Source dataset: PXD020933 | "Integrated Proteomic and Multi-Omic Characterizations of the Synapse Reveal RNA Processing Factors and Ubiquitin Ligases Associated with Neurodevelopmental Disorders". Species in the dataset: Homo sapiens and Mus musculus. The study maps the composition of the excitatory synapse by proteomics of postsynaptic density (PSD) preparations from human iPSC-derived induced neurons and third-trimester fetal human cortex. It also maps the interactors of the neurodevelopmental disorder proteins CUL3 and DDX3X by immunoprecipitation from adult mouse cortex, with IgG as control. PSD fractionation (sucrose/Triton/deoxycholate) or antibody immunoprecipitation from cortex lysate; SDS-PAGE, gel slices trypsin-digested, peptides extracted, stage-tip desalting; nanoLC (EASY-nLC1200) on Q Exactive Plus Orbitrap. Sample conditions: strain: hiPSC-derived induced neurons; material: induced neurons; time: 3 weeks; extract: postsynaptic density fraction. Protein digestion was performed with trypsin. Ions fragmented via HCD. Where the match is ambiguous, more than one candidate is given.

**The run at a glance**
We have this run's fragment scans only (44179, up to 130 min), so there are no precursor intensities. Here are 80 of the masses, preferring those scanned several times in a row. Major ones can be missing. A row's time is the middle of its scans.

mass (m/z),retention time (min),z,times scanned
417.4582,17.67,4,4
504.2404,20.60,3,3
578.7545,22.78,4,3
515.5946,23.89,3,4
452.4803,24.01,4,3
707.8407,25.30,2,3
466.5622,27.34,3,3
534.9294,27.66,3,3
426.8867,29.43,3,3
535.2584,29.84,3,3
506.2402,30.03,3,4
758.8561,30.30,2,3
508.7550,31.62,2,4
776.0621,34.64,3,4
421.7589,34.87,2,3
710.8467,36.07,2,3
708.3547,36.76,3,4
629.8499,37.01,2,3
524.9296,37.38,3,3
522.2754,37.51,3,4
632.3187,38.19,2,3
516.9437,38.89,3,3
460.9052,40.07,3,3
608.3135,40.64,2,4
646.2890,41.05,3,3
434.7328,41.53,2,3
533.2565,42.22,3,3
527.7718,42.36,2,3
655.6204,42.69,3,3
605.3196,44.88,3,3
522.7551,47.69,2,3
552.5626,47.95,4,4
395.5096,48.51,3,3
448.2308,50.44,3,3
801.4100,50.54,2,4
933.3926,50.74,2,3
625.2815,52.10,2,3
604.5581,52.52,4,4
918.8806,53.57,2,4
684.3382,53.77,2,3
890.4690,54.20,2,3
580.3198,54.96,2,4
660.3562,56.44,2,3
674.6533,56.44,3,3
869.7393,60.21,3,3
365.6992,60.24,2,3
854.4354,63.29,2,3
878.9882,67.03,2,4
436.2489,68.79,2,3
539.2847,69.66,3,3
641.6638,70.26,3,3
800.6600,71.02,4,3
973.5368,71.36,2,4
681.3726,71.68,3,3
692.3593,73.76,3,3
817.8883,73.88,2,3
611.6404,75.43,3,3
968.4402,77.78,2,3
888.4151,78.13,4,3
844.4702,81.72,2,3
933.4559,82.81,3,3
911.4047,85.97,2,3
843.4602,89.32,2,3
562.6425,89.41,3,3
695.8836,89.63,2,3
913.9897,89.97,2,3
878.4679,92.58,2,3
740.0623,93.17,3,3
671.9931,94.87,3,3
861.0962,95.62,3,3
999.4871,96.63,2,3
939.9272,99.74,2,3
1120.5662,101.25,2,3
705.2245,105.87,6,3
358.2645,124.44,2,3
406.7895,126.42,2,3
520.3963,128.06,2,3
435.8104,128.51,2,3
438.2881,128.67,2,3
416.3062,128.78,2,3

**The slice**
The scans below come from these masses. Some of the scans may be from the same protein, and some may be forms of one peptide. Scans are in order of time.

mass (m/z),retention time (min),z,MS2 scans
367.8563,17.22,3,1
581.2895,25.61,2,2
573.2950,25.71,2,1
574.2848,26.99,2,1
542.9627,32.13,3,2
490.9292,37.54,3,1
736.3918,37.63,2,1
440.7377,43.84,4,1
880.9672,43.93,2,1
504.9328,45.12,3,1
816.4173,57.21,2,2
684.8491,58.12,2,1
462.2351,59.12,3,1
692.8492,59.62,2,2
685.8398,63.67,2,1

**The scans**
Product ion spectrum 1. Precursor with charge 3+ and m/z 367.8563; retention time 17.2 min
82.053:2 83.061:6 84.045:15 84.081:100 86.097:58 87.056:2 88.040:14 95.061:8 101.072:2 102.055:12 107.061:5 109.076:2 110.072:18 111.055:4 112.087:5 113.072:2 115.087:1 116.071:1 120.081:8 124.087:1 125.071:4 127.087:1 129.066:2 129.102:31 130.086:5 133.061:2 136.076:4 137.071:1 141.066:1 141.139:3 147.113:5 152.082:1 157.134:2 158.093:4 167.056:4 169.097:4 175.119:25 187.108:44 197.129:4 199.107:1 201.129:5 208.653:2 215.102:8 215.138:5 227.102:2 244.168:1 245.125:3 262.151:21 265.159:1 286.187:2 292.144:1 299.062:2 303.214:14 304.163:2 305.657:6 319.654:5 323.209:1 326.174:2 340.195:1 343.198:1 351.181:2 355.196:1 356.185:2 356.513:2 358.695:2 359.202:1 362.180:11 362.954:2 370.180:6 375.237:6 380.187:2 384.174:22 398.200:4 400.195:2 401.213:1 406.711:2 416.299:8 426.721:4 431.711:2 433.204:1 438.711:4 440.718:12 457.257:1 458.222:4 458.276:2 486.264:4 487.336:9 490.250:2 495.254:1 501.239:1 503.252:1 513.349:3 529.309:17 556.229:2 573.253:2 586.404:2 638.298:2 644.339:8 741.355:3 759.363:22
Peaks accounted for:
ion	m/z
Imm-K-NH3	84.081
Imm-L/I	86.097
y1+	175.119
y7+	759.363
y2+	262.151
y5+	529.309
Imm-D	88.040
precursor-NH3+++	362.180
y6+	644.339
y3+	375.237
Imm-R-NH3	112.087
y1-NH3+	158.093
b4+	458.222
y7-H2O+	741.355
y2-NH3+	245.125
b5+	573.253
y4+	458.276
b2-NH3+	227.102
y7++	380.187
b3-NH3+	326.174
b5-NH3+	556.229
b3+	343.198
internal-AT(-18.01)LS	355.196
y5++	265.159
Putative peptide: KDVDDAT(-18.01)LSR - strong
From: Peripherin (PRPH, P41219)

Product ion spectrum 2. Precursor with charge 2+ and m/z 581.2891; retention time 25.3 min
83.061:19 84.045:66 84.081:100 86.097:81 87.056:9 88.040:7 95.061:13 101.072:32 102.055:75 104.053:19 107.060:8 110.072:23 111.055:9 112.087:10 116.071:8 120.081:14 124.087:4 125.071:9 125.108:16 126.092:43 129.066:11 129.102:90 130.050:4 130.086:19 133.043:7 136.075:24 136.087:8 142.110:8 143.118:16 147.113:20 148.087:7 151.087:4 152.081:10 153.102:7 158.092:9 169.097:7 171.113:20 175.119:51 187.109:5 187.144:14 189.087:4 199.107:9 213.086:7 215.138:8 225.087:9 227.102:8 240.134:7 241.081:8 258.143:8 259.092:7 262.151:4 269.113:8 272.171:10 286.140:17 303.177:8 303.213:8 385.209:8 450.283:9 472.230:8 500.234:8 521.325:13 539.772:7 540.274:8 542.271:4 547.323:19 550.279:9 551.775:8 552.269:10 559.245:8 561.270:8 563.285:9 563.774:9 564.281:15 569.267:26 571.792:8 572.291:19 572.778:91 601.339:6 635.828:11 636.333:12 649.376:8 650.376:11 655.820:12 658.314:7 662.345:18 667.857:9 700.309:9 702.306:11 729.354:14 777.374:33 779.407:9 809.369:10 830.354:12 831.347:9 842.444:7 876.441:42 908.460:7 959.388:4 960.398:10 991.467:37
Peaks accounted for:
ion	m/z
Imm-K-NH3	84.081
precursor-NH3++	572.778
Imm-L/I	86.097
y1+	175.119
y8+	876.441
y9+	991.467
y7+	777.374
b1+	171.113
precursor-H2O++	572.291
y5+	547.323
y6+	662.345
b2+	286.140
a1+	143.118
Imm-R-NH3	112.087
y1-NH3+	158.092
b2-NH3+	269.113
b4+	500.234
b3+	385.209
a2+	258.143
Imm-D	88.040
y2+	262.151
Putative peptide: (+42.01)-KDVDDATLSR - strong
From: Peripherin (PRPH, P41219)

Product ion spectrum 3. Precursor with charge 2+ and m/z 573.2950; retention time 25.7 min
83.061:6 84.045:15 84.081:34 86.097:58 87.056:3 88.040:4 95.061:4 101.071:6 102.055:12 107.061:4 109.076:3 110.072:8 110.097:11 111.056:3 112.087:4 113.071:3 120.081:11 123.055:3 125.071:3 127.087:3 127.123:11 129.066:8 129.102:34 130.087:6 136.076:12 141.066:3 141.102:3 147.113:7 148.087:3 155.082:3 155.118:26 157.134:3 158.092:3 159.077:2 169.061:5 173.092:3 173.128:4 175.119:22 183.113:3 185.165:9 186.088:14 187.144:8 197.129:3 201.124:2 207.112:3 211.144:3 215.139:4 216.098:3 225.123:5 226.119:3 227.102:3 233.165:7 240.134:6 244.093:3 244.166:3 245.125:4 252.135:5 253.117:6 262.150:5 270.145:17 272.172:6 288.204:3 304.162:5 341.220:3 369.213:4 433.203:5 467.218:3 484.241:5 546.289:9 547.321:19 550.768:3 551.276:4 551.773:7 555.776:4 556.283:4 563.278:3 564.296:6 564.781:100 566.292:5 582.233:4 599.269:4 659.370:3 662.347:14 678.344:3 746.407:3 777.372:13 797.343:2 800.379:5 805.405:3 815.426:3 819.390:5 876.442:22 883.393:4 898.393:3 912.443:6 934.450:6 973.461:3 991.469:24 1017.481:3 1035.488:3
Compared with scan 2, the neutral mass is about 15.99 Da lighter. Recurring here: that scan's y1+, y2+, y5+, y6+, y7+, y8+ and y9+. Shifted by that mass: scan 2's b2+ to 270.145, b3+ to 369.213, b4+ to 484.241.
Peaks accounted for:
ion	m/z
precursor-NH3++	564.781
Imm-L/I	86.097
Imm-K-NH3	84.081
b1+	155.118
y9+	991.469
y1+	175.119
y8+	876.442
y5+	547.321
b2+	270.145
y6+	662.347
y7+	777.372
a1+	127.123
internal-TL-CO	187.144
b2-NH3+	253.117
b4+	484.241
b2-H2O+	252.135
y2+	262.150
b5+	599.269
internal-LS-CO	173.128
internal-TL	215.139
Imm-R-NH3	112.087
y2-NH3+	245.125
b3+	369.213
Imm-D	88.040
y1-NH3+	158.092
internal-TL-H2O	197.129
internal-AT	173.092
b4-NH3+	467.218
internal-LS-H2O	183.113
internal-AT-H2O	155.082
a3+	341.220
y9-H2O+	973.461
internal-LS	201.124
Putative peptide: (+26.02)-KDVDDATLSR - strong
From: Peripherin (PRPH, P41219)

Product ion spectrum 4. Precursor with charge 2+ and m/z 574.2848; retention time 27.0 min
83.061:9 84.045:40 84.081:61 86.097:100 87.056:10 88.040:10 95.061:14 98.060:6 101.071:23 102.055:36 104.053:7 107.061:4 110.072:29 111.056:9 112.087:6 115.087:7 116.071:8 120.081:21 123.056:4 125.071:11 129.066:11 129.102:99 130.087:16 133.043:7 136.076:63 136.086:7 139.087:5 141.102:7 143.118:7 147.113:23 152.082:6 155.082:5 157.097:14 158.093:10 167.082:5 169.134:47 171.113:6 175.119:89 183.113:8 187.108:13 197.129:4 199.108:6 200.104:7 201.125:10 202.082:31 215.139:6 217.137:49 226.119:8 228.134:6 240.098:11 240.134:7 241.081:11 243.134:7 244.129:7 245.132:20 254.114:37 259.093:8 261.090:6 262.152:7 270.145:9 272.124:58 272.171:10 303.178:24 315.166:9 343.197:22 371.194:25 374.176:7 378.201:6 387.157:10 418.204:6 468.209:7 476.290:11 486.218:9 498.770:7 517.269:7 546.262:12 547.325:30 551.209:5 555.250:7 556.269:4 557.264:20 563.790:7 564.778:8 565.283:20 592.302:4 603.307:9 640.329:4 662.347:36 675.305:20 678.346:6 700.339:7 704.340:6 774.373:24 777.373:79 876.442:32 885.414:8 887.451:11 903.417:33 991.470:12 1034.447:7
Compared with scan 3, the neutral mass is about 1.98 Da heavier. Shared peaks include that scan's y1+, y2+, y5+, y6+, y7+, y8+ and y9+. Moved by the same mass: scan 3's b1+ to 157.097, b2+ to 272.124, b3+ to 371.194, b4+ to 486.218.
Peaks accounted for:
ion	m/z
Imm-L/I	86.097
a1+	129.102
y1+	175.119
y7+	777.373
Imm-K-NH3	84.081
b2+	272.124
b2-H2O+	254.114
y6+	662.347
y8+	876.442
y5+	547.325
b3+	371.194
a3+	343.197
precursor-H2O++	565.283
b1+	157.097
y9+	991.470
internal-LS	201.125
y1-NH3+	158.093
Imm-D	88.040
b4+	486.218
internal-LS-H2O	183.113
y2+	262.152
b4-H2O+	468.209
a2+	244.129
Imm-R-NH3	112.087
internal-TL	215.139
internal-TL-H2O	197.129
Putative peptide: (+27.99)-KDVDDATLSR - moderate; or K(+27.99)DVDDATLSR - very weak
The doubt is over which residue is modified.
From: Peripherin (PRPH, P41219)

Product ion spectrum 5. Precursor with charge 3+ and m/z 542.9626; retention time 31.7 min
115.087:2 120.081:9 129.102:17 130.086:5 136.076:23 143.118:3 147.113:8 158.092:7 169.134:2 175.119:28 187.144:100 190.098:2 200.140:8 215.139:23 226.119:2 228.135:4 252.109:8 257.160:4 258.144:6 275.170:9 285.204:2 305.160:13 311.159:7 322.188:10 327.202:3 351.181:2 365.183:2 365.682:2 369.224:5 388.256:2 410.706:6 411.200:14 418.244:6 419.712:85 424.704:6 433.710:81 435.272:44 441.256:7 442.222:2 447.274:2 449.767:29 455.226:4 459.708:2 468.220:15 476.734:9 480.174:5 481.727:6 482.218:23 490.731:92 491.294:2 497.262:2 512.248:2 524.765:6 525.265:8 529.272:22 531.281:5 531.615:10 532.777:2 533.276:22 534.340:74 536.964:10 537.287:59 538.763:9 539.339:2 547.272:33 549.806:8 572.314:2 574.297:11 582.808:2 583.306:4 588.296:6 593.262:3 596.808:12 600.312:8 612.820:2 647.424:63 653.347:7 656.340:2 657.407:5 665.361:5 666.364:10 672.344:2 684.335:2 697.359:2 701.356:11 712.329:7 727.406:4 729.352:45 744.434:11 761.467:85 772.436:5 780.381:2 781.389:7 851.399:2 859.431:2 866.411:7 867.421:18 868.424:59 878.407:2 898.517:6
Peaks accounted for:
ion	m/z
b8++	490.731
y6+	761.467
b7++	433.710
y4+	534.340
y5+	647.424
precursor-NH3+++	537.287
b6+	729.352
y3+	435.272
b9++	547.272
y7++	449.767
y1+	175.119
b8-NH3++	482.218
b4+	529.272
y2-NH3+	305.160
b10++	596.808
y6-NH3+	744.434
a6+	701.356
precursor-H2O+++	536.964
y2+	322.188
b9-NH3++	538.763
Imm-F	120.081
b5+	600.312
y9++	549.806
internal-HN	252.109
internal-NL-CO	200.140
y7-NH3++	441.256
b7+	866.411
y1-NH3+	158.092
b6-NH3+	712.329
b11++	653.347
b8-H2O++	481.727
b7-H2O++	424.704
y3-NH3+	418.244
y7+	898.517
b10-NH3++	588.296
internal-NL	228.135
internal-NLV	327.202
b4-NH3+	512.248
b2+	285.204
a5+	572.314
b6++	365.183
Putative peptide: KREDAEHNLVLFR - very strong
From: Peripherin (PRPH, P41219)

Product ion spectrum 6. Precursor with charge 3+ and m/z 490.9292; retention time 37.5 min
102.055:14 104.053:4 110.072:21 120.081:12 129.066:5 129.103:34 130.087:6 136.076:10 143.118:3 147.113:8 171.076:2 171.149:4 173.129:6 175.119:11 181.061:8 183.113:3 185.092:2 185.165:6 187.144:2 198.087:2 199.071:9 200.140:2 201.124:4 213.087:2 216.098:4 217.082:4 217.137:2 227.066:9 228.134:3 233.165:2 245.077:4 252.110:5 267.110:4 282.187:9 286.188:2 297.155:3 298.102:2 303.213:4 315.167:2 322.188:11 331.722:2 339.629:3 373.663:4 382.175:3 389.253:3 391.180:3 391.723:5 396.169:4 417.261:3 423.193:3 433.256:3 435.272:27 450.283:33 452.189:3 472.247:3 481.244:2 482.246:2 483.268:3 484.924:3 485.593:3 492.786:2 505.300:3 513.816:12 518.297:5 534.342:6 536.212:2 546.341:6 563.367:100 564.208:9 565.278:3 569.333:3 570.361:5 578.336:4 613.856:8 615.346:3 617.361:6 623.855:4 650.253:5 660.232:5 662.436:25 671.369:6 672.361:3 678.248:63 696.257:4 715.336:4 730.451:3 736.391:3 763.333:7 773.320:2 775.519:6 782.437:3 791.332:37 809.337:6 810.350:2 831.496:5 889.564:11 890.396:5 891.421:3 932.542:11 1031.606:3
Peaks accounted for:
ion	m/z
y4+	563.367
b6-H2O+	678.248
b7-H2O+	791.332
y1-H2O+	129.103
y3+	450.283
y5+	662.436
Imm-H	110.072
a1+	102.055
Imm-F	120.081
y8++	513.816
y7+	889.564
y4++	282.187
b5-H2O+	564.208
b2-H2O+	227.066
y10++	613.856
y1+	147.113
b7+	809.337
y1-NH3+	130.087
y11++	671.369
y6+	775.519
y4-NH3+	546.341
b8-H2O+	890.396
internal-HN	252.110
b2+	245.077
b6+	696.257
b7-H2O++	396.169
a2+	217.082
y9++	578.336
y2+	303.213
internal-EH	267.110
internal-AEHN	452.189
internal-LFR	417.261
precursor-H2O+++	484.924
y9-H2O++	569.333
internal-NL	228.134
y3-NH3+	433.256
b6-H2O++	339.629
y8-NH3++	505.300
internal-NL-CO	200.140
y2-NH3+	286.188
b3-H2O+	298.102
y5++	331.722
Putative peptide: EDAEHNLVLFRK - very strong
From: Peripherin (PRPH, P41219)

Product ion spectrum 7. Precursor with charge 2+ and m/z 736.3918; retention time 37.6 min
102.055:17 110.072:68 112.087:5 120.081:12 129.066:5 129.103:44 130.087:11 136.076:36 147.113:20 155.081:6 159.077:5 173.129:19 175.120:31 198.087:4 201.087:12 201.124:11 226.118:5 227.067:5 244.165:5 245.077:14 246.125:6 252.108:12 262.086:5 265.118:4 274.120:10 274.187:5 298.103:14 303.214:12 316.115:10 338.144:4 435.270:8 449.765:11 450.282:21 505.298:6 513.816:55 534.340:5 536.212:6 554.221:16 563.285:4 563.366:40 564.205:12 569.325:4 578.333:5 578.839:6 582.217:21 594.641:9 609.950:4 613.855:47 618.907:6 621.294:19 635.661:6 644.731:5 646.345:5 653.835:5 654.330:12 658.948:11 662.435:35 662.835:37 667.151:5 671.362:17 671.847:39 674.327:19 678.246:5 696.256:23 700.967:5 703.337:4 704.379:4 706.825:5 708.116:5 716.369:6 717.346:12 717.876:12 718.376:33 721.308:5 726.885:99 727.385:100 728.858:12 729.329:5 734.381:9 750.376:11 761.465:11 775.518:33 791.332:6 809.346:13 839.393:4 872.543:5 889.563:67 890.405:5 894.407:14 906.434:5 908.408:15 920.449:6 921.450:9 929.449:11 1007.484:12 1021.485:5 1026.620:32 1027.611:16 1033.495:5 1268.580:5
Peaks accounted for:
ion	m/z
precursor-NH3++	727.385
precursor-H2O++	726.885
Imm-H	110.072
y7+	889.563
y8++	513.816
y10++	613.855
y1-H2O+	129.103
y4+	563.366
b11++	662.835
y5+	662.435
y6+	775.518
y8+	1026.620
b6+	696.256
b5+	582.217
y3+	450.282
y1+	147.113
a1+	102.055
y11++	671.362
a5+	554.221
b8+	908.408
b2+	245.077
b3-H2O+	298.103
b7+	809.346
b5-H2O+	564.205
b11-NH3++	654.330
internal-AE	201.087
internal-HN	252.108
y2+	303.214
Imm-F	120.081
y1-NH3+	130.087
b3+	316.115
y9++ 13C	578.839
b7-H2O+	791.332
y8-NH3++	505.298
b8-H2O+	890.405
y7-NH3+	872.543
y9++	578.333
b6-H2O+	678.246
b2-H2O+	227.067
Imm-R-NH3	112.087
b9+	1021.485
b11-H2O++	653.835
y9-H2O++	569.325
internal-AEH	338.144
Putative peptide: EDAEHNLVLFRK via the M+1 peak - very strong
From: Peripherin (PRPH, P41219)

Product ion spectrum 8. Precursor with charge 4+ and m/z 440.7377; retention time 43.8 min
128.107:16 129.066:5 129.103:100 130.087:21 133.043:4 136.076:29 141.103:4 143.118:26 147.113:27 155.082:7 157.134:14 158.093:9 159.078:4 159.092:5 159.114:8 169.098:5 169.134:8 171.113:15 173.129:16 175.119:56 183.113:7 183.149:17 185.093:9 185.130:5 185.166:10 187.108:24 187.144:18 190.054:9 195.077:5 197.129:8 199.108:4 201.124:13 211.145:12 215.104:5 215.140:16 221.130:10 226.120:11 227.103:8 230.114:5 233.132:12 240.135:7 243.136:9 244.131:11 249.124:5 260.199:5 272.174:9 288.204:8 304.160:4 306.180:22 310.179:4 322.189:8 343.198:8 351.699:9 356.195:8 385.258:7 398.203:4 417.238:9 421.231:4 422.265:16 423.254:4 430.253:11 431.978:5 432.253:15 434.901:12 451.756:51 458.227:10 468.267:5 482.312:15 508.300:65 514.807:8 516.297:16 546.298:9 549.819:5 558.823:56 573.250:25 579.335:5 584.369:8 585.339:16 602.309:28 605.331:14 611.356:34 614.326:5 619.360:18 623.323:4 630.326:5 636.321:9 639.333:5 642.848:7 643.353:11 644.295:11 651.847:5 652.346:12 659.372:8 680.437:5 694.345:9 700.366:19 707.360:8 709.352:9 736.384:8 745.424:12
Compared with scan 1, this peptide measures about 658.37 Da heavier. The peaks in common include scan 1's b3+, b4+, b5+ and y1+.
Peaks accounted for:
ion	m/z
y8++	508.300
y1+	175.119
y9++	558.823
y7++	451.756
b5+	573.250
y12-H2O++	700.366
y10-H2O++	585.339
y11+++	434.901
b2+	244.131
y11-NH3++	643.353
b2-H2O+	226.120
b6+	644.295
b4+	458.227
y3+	417.238
y4+	546.298
y1-NH3+	158.093
y5+	659.372
b2-NH3+	227.103
b3+	343.198
y11-H2O++	642.848
y11++	651.847
y9-H2O++	549.819
y2+	304.160
Putative peptide: KDVDDATLSRLELER - very strong
From: Peripherin (PRPH, P41219)

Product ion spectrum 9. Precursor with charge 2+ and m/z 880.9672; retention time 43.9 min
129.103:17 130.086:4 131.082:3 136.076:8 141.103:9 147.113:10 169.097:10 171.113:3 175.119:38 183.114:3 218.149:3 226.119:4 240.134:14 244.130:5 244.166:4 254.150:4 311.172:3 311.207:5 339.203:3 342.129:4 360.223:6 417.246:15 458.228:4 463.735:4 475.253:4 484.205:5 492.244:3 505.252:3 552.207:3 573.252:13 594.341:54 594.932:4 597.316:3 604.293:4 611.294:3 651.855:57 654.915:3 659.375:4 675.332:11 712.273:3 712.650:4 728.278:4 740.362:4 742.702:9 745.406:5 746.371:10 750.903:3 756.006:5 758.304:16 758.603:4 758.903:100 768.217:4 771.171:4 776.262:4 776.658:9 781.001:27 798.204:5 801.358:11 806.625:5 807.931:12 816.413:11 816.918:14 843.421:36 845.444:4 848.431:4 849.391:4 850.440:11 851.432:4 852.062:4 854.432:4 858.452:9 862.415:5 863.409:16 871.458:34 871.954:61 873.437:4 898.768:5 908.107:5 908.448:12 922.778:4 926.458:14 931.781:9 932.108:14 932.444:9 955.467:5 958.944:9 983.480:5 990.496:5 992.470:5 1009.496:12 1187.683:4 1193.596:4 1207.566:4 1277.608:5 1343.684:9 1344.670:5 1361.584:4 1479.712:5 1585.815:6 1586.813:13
Peaks accounted for:
ion	m/z
y13++	758.903
precursor-NH3++	871.954
y11++	651.855
y10++	594.341
y1+	175.119
precursor-H2O++	871.458
y3+	417.246
y14++ 13C	816.918
b5+	573.252
b14+ 13C	1586.813
y14++	816.413
b12+	1343.684
b14+	1585.815
b2+	244.130
b4+	458.228
y10+	1187.683
y5+	659.375
b2-H2O+	226.119
Putative peptide: KDVDDATLSRLELER via the M+1 peak - very strong
From: Peripherin (PRPH, P41219)

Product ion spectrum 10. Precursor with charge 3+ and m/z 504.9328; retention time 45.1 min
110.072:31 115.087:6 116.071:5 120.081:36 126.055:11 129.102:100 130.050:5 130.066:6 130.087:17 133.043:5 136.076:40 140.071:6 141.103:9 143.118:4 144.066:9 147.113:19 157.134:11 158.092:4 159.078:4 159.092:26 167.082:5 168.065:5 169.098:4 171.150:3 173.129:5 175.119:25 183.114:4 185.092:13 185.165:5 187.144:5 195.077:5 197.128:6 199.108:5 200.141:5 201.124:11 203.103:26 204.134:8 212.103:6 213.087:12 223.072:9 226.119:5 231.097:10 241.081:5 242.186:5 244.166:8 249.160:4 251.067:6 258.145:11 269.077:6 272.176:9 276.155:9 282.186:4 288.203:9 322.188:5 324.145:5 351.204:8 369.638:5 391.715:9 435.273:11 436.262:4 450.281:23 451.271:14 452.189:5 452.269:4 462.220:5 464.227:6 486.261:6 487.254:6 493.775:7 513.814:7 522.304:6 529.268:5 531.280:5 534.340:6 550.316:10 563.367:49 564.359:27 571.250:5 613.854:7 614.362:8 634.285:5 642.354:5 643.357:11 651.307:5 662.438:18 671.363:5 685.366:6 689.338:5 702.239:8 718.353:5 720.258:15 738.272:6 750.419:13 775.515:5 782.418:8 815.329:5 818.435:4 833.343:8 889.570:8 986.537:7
Relative to scan 6, the neutral mass is about 42.01 Da heavier. The peaks in common include that scan's y4+, y4++, y5+, y6+, y7+, y8++, y10++ and y11++. Moved by the same mass: that scan's b6+ to 738.272.
Peaks accounted for:
ion	m/z
y1-H2O+	129.102
y4+	563.367
Imm-F	120.081
Imm-H	110.072
y3+	450.281
y1+	147.113
y5+	662.438
y1-NH3+	130.087
b6-H2O+	720.258
a1+	144.066
b7-H2O+	833.343
y7+	889.570
y10++	613.854
y8++	513.814
b6+	738.272
b2-H2O+	269.077
b6++	369.638
y11++	671.363
y6+	775.515
internal-AEHN	452.189
y4++	282.186
Putative peptide: (+42.01)-EDAEHNLVLFRK - strong
From: Peripherin (PRPH, P41219)

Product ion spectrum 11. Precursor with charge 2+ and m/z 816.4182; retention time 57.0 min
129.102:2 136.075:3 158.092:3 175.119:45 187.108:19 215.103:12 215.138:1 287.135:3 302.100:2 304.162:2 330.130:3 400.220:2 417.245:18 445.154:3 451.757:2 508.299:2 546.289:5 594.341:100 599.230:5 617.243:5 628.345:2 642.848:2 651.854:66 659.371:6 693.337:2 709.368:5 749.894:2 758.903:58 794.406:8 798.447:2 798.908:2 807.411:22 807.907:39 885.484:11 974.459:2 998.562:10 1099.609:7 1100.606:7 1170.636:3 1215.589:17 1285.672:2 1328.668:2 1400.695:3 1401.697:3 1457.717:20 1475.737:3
Relative to scan 8, the neutral mass is about 128.10 Da lighter. The peaks in common include scan 8's y1+, y2+, y3+, y4+, y5+, y7++, y8++ and y11++. Shifted by that mass: that scan's b3+ to 215.103 (b2+ here), b4+ to 330.130 (b3+ here), b5+ to 445.154 (b4+ here).
Peaks accounted for:
ion	m/z
y10++	594.341
y11++	651.854
y13++	758.903
y1+	175.119
precursor-NH3++	807.907
precursor-H2O++	807.411
b13+	1457.717
a2+	187.108
y3+	417.245
b11+	1215.589
b2+	215.103
y7-NH3+	885.484
y8-NH3+	998.562
y9-NH3+ 13C	1100.606
y9-NH3+	1099.609
y5+	659.371
b6+	617.243
y12++	709.368
y4+	546.289
b6-H2O+	599.230
y12-NH3+ 13C	1401.697
y12-NH3+	1400.695
y2-NH3+	287.135
b3+	330.130
y1-NH3+	158.092
b4+	445.154
y11-H2O++	642.848
y3-NH3+	400.220
y11-NH3+	1285.672
y6-NH3+	798.447
b12+	1328.668
y13-H2O++	749.894
internal-DDA	302.100
y2+	304.162
y8++	508.299
y7++	451.757
internal-TL	215.138
Putative peptide: DVDDATLSRLELER - very strong
From: Peripherin (PRPH, P41219)

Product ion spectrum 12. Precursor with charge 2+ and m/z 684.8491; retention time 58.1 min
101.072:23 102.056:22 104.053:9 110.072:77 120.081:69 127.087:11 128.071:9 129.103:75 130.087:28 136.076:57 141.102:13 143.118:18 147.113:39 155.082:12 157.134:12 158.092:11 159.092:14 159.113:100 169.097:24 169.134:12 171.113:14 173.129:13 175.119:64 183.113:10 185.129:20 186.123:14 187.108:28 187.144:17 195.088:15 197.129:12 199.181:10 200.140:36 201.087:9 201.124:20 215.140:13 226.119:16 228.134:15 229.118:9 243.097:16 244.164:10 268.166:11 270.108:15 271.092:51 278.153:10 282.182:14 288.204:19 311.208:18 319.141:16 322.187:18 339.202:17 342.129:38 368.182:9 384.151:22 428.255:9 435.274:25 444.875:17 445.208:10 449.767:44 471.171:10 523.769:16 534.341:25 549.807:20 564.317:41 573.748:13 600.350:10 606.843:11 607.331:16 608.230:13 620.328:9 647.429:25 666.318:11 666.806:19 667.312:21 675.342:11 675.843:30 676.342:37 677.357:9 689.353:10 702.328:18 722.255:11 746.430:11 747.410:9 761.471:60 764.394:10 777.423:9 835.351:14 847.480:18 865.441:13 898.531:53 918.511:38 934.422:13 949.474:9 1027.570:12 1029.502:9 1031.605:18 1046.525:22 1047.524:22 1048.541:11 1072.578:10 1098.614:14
Compared with scan 5, the neutral mass is about 258.18 Da lighter. Shared peaks include that scan's y2+, y3+, y4+, y5+, y6+, y7+, y7++ and y9++. Moved by the same mass: that scan's b4+ to 271.092 (b2+ here), b5+ to 342.129 (b3+ here), b6+ to 471.171 (b4+ here), b7+ to 608.230 (b5+ here).
Peaks accounted for:
ion	m/z
Imm-H	110.072
Imm-F	120.081
y1+	175.119
y6+	761.471
y7+	898.531
b2+	271.092
y7++	449.767
b3+	342.129
precursor-NH3++	676.342
precursor-H2O++	675.843
y5+	647.429
y3+	435.274
y4+	534.341
b9+	1047.524
Imm-E	102.056
y9++	549.807
y2+	322.187
y10++	607.331
a2+	243.097
y9+	1098.614
b7+	835.351
b8+	934.422
b5+	608.230
y8+	1027.570
y1-NH3+	158.092
b4+	471.171
a1+	128.071
b9-H2O+	1029.502
Putative peptide: (+26.02)-EDAEHNLVLFR - strong
From: Peripherin (PRPH, P41219)

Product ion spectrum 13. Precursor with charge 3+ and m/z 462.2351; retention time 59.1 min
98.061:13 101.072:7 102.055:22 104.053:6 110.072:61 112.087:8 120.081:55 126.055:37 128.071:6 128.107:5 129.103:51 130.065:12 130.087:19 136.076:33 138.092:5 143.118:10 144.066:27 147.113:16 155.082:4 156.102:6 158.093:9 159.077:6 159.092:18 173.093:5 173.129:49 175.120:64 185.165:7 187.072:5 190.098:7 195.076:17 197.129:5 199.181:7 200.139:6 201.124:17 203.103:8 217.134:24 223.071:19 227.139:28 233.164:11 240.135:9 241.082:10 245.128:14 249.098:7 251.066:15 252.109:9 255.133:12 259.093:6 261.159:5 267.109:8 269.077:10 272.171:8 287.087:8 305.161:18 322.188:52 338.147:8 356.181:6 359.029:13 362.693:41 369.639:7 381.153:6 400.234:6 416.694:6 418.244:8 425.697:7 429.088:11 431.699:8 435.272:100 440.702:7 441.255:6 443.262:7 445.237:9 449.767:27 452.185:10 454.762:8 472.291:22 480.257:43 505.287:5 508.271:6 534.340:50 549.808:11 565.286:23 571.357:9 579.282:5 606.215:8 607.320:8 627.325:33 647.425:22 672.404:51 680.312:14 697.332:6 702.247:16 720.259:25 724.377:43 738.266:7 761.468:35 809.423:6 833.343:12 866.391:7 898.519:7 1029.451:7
Compared with scan 10, this peptide measures about 128.09 Da lighter. Shared peaks include that scan's b6+ and b6++. Shifted by that mass: that scan's y3+ to 322.188 (y2+ here), y4+ to 435.272 (y3+ here), y5+ to 534.340 (y4+ here), y6+ to 647.425 (y5+ here), y7+ to 761.468 (y6+ here).
Peaks accounted for:
ion	m/z
y3+	435.272
y1+	175.120
Imm-H	110.072
Imm-F	120.081
y2+	322.188
y4+	534.340
y6+	761.468
y7++	449.767
a1+	144.066
b6-H2O+	720.259
y5+	647.425
Imm-E	102.055
y2-NH3+	305.161
b7-H2O+	833.343
y9++	549.808
b2-H2O+	269.077
y1-NH3+	158.093
y10++	607.320
b5-H2O+	606.215
b2+	287.087
internal-AEH	338.147
Imm-R-NH3	112.087
y3-NH3+	418.244
b6+	738.266
b6++	369.639
y7+	898.519
a2+	259.093
internal-EHN	381.153
y7-NH3++	441.255
y8-H2O++	505.287
Putative peptide: (+42.01)-EDAEHNLVLFR - strong
From: Peripherin (PRPH, P41219)

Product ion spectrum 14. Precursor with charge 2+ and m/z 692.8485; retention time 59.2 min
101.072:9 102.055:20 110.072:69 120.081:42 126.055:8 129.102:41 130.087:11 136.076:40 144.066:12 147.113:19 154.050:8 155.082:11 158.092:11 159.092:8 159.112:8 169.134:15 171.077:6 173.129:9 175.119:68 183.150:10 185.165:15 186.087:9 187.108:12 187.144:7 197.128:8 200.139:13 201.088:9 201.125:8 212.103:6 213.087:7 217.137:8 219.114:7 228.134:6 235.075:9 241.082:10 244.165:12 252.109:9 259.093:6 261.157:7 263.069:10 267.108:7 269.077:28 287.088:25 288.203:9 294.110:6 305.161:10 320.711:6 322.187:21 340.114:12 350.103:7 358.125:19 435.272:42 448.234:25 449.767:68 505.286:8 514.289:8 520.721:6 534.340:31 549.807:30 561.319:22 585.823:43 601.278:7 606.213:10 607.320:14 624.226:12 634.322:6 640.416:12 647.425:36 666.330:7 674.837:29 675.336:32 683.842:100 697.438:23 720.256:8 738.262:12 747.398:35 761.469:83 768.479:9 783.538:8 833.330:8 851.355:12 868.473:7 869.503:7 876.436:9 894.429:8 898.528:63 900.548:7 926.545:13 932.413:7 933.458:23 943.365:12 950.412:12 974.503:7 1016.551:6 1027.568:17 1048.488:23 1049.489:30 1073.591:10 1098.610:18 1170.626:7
The same neutral mass as scan 13, in a different charge state and at about the same time. The peaks in common include that scan's y3+, y4+, y5+, y6+, y7+, y7++, y9++ and y10++.
Peaks accounted for:
ion	m/z
precursor-H2O++	683.842
y6+	761.469
Imm-H	110.072
y7++	449.767
y1+	175.119
y7+	898.528
y3+	435.272
Imm-F	120.081
y5+	647.425
y4+	534.340
y9++	549.807
b2-H2O+	269.077
b2+	287.088
y2+	322.187
Imm-E	102.055
b3+	358.125
y9+	1098.610
y8+	1027.568
y10++	607.320
internal-NL-CO	200.139
b5+	624.226
b3-H2O+	340.114
b7+	851.355
a1+	144.066
y1-NH3+	158.092
b5-H2O+	606.213
y2-NH3+	305.161
internal-HN	252.109
internal-AE	201.088
b6-H2O+	720.256
y8++	514.289
y8-H2O++	505.286
internal-EH	267.108
b8-H2O+	932.413
a2+	259.093
internal-NL	228.134
Putative peptide: (+42.01)-EDAEHNLVLFR - moderate
From: Peripherin (PRPH, P41219), if the peptide is right

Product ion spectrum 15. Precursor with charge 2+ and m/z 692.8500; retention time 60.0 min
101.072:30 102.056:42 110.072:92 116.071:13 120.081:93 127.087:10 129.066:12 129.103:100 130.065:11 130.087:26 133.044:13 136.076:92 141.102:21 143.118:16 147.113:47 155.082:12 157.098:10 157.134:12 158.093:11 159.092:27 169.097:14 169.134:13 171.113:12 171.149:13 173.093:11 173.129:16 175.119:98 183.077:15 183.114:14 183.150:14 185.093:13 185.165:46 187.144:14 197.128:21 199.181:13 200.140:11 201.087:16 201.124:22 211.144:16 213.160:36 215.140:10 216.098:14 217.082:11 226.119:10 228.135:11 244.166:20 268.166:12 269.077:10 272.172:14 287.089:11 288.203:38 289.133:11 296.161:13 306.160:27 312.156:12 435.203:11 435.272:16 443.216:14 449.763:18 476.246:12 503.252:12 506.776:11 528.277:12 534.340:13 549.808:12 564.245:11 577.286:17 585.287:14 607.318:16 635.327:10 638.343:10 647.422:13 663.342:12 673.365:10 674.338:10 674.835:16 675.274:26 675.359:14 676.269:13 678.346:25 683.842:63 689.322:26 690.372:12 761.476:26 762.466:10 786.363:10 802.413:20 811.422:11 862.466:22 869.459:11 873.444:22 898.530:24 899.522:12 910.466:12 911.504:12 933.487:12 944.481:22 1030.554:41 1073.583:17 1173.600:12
The same neutral mass as scan 13, in a different charge state. The peaks in common include scan 13's y3+, y4+, y5+, y6+, y7+, y7++, y9++ and y10++.
Peaks accounted for:
ion	m/z
y1+	175.119
Imm-F	120.081
Imm-H	110.072
precursor-H2O++	683.842
Imm-E	102.056
y6+	761.476
y7+	898.530
y7++	449.763
y3+	435.272
y10++	607.318
y4+	534.340
y5+	647.422
y9++	549.808
y1-NH3+	158.093
b2+	287.089
b2-H2O+	269.077
Putative peptide: (+42.01)-EDAEHNLVLFR - moderate
From: Peripherin (PRPH, P41219), if the peptide is right

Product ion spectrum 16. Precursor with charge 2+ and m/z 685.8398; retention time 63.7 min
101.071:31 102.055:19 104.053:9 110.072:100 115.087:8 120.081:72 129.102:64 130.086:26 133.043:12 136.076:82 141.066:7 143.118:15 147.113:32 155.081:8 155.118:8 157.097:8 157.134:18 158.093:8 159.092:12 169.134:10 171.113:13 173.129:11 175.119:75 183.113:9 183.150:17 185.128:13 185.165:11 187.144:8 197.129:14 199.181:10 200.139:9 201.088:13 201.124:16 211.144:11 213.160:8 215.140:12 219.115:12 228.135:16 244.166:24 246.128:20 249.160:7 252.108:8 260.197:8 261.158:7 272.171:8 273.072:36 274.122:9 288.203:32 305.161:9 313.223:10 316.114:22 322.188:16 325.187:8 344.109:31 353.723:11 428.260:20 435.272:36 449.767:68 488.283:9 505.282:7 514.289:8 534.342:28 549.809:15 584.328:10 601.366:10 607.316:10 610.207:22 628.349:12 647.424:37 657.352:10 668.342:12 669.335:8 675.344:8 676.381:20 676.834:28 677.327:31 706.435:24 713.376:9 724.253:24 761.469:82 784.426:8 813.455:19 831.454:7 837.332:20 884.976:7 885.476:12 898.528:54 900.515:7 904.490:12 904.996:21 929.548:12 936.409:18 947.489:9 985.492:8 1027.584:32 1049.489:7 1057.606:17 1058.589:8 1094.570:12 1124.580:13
Relative to scan 12, the neutral mass is about 1.98 Da heavier. Recurring here: scan 12's y3+, y4+, y5+, y6+, y7+, y7++, y9++ and y10++. Shifted by that mass: scan 12's b2+ to 273.072, b3+ to 344.109, b5+ to 610.207, b7+ to 837.332, b8+ to 936.409.
Peaks accounted for:
ion	m/z
Imm-H	110.072
y6+	761.469
y1+	175.119
Imm-F	120.081
y7++	449.767
y7+	898.528
y5+	647.424
b2+	273.072
y3+	435.272
b3+	344.109
precursor-NH3++	677.327
y4+	534.342
precursor-H2O++	676.834
b6+	724.253
b5+	610.207
a3+	316.114
b7+	837.332
Imm-E	102.055
b8+	936.409
internal-NL	228.135
y2+	322.188
y9++	549.809
internal-AE	201.088
internal-LV-CO	185.165
y10++	607.316
y2-NH3+	305.161
internal-NL-CO	200.139
internal-HN	252.108
y8++	514.289
y1-NH3+	158.093
internal-LV	213.160
b9+	1049.489
internal-LF	261.158
y8-H2O++	505.282
Putative peptide: (+27.99)-EDAEHNLVLFR - strong
From: Peripherin (PRPH, P41219)

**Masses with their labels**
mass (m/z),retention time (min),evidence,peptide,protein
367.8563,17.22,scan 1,KDVDDAT(-18.01)LSR,PRPH
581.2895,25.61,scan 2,(+42.01)-KDVDDATLSR,PRPH
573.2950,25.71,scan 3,(+26.02)-KDVDDATLSR,PRPH
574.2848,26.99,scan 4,(+27.99)-KDVDDATLSR (site uncertain),PRPH
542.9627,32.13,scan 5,KREDAEHNLVLFR,PRPH
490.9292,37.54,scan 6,EDAEHNLVLFRK,PRPH
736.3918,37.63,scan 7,EDAEHNLVLFRK via the M+1 peak,PRPH
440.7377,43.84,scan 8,KDVDDATLSRLELER,PRPH
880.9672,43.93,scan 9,KDVDDATLSRLELER via the M+1 peak,PRPH
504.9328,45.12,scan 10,(+42.01)-EDAEHNLVLFRK,PRPH
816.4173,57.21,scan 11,DVDDATLSRLELER,PRPH
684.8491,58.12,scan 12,(+26.02)-EDAEHNLVLFR,PRPH
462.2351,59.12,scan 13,(+42.01)-EDAEHNLVLFR,PRPH
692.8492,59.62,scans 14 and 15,(+42.01)-EDAEHNLVLFR (uncertain),"PRPH, if the peptide is right"
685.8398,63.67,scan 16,(+27.99)-EDAEHNLVLFR,PRPH

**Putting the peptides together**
- Scans 1, 2, 3, 4, 5, 6, 7, 8, 9, 10, 11, 12, 13 and 16: 6 peptides of Peripherin (PRPH, P41219). These scans cover residues 189-216 of its 470 residues. Scans 14 and 15 may belong here too.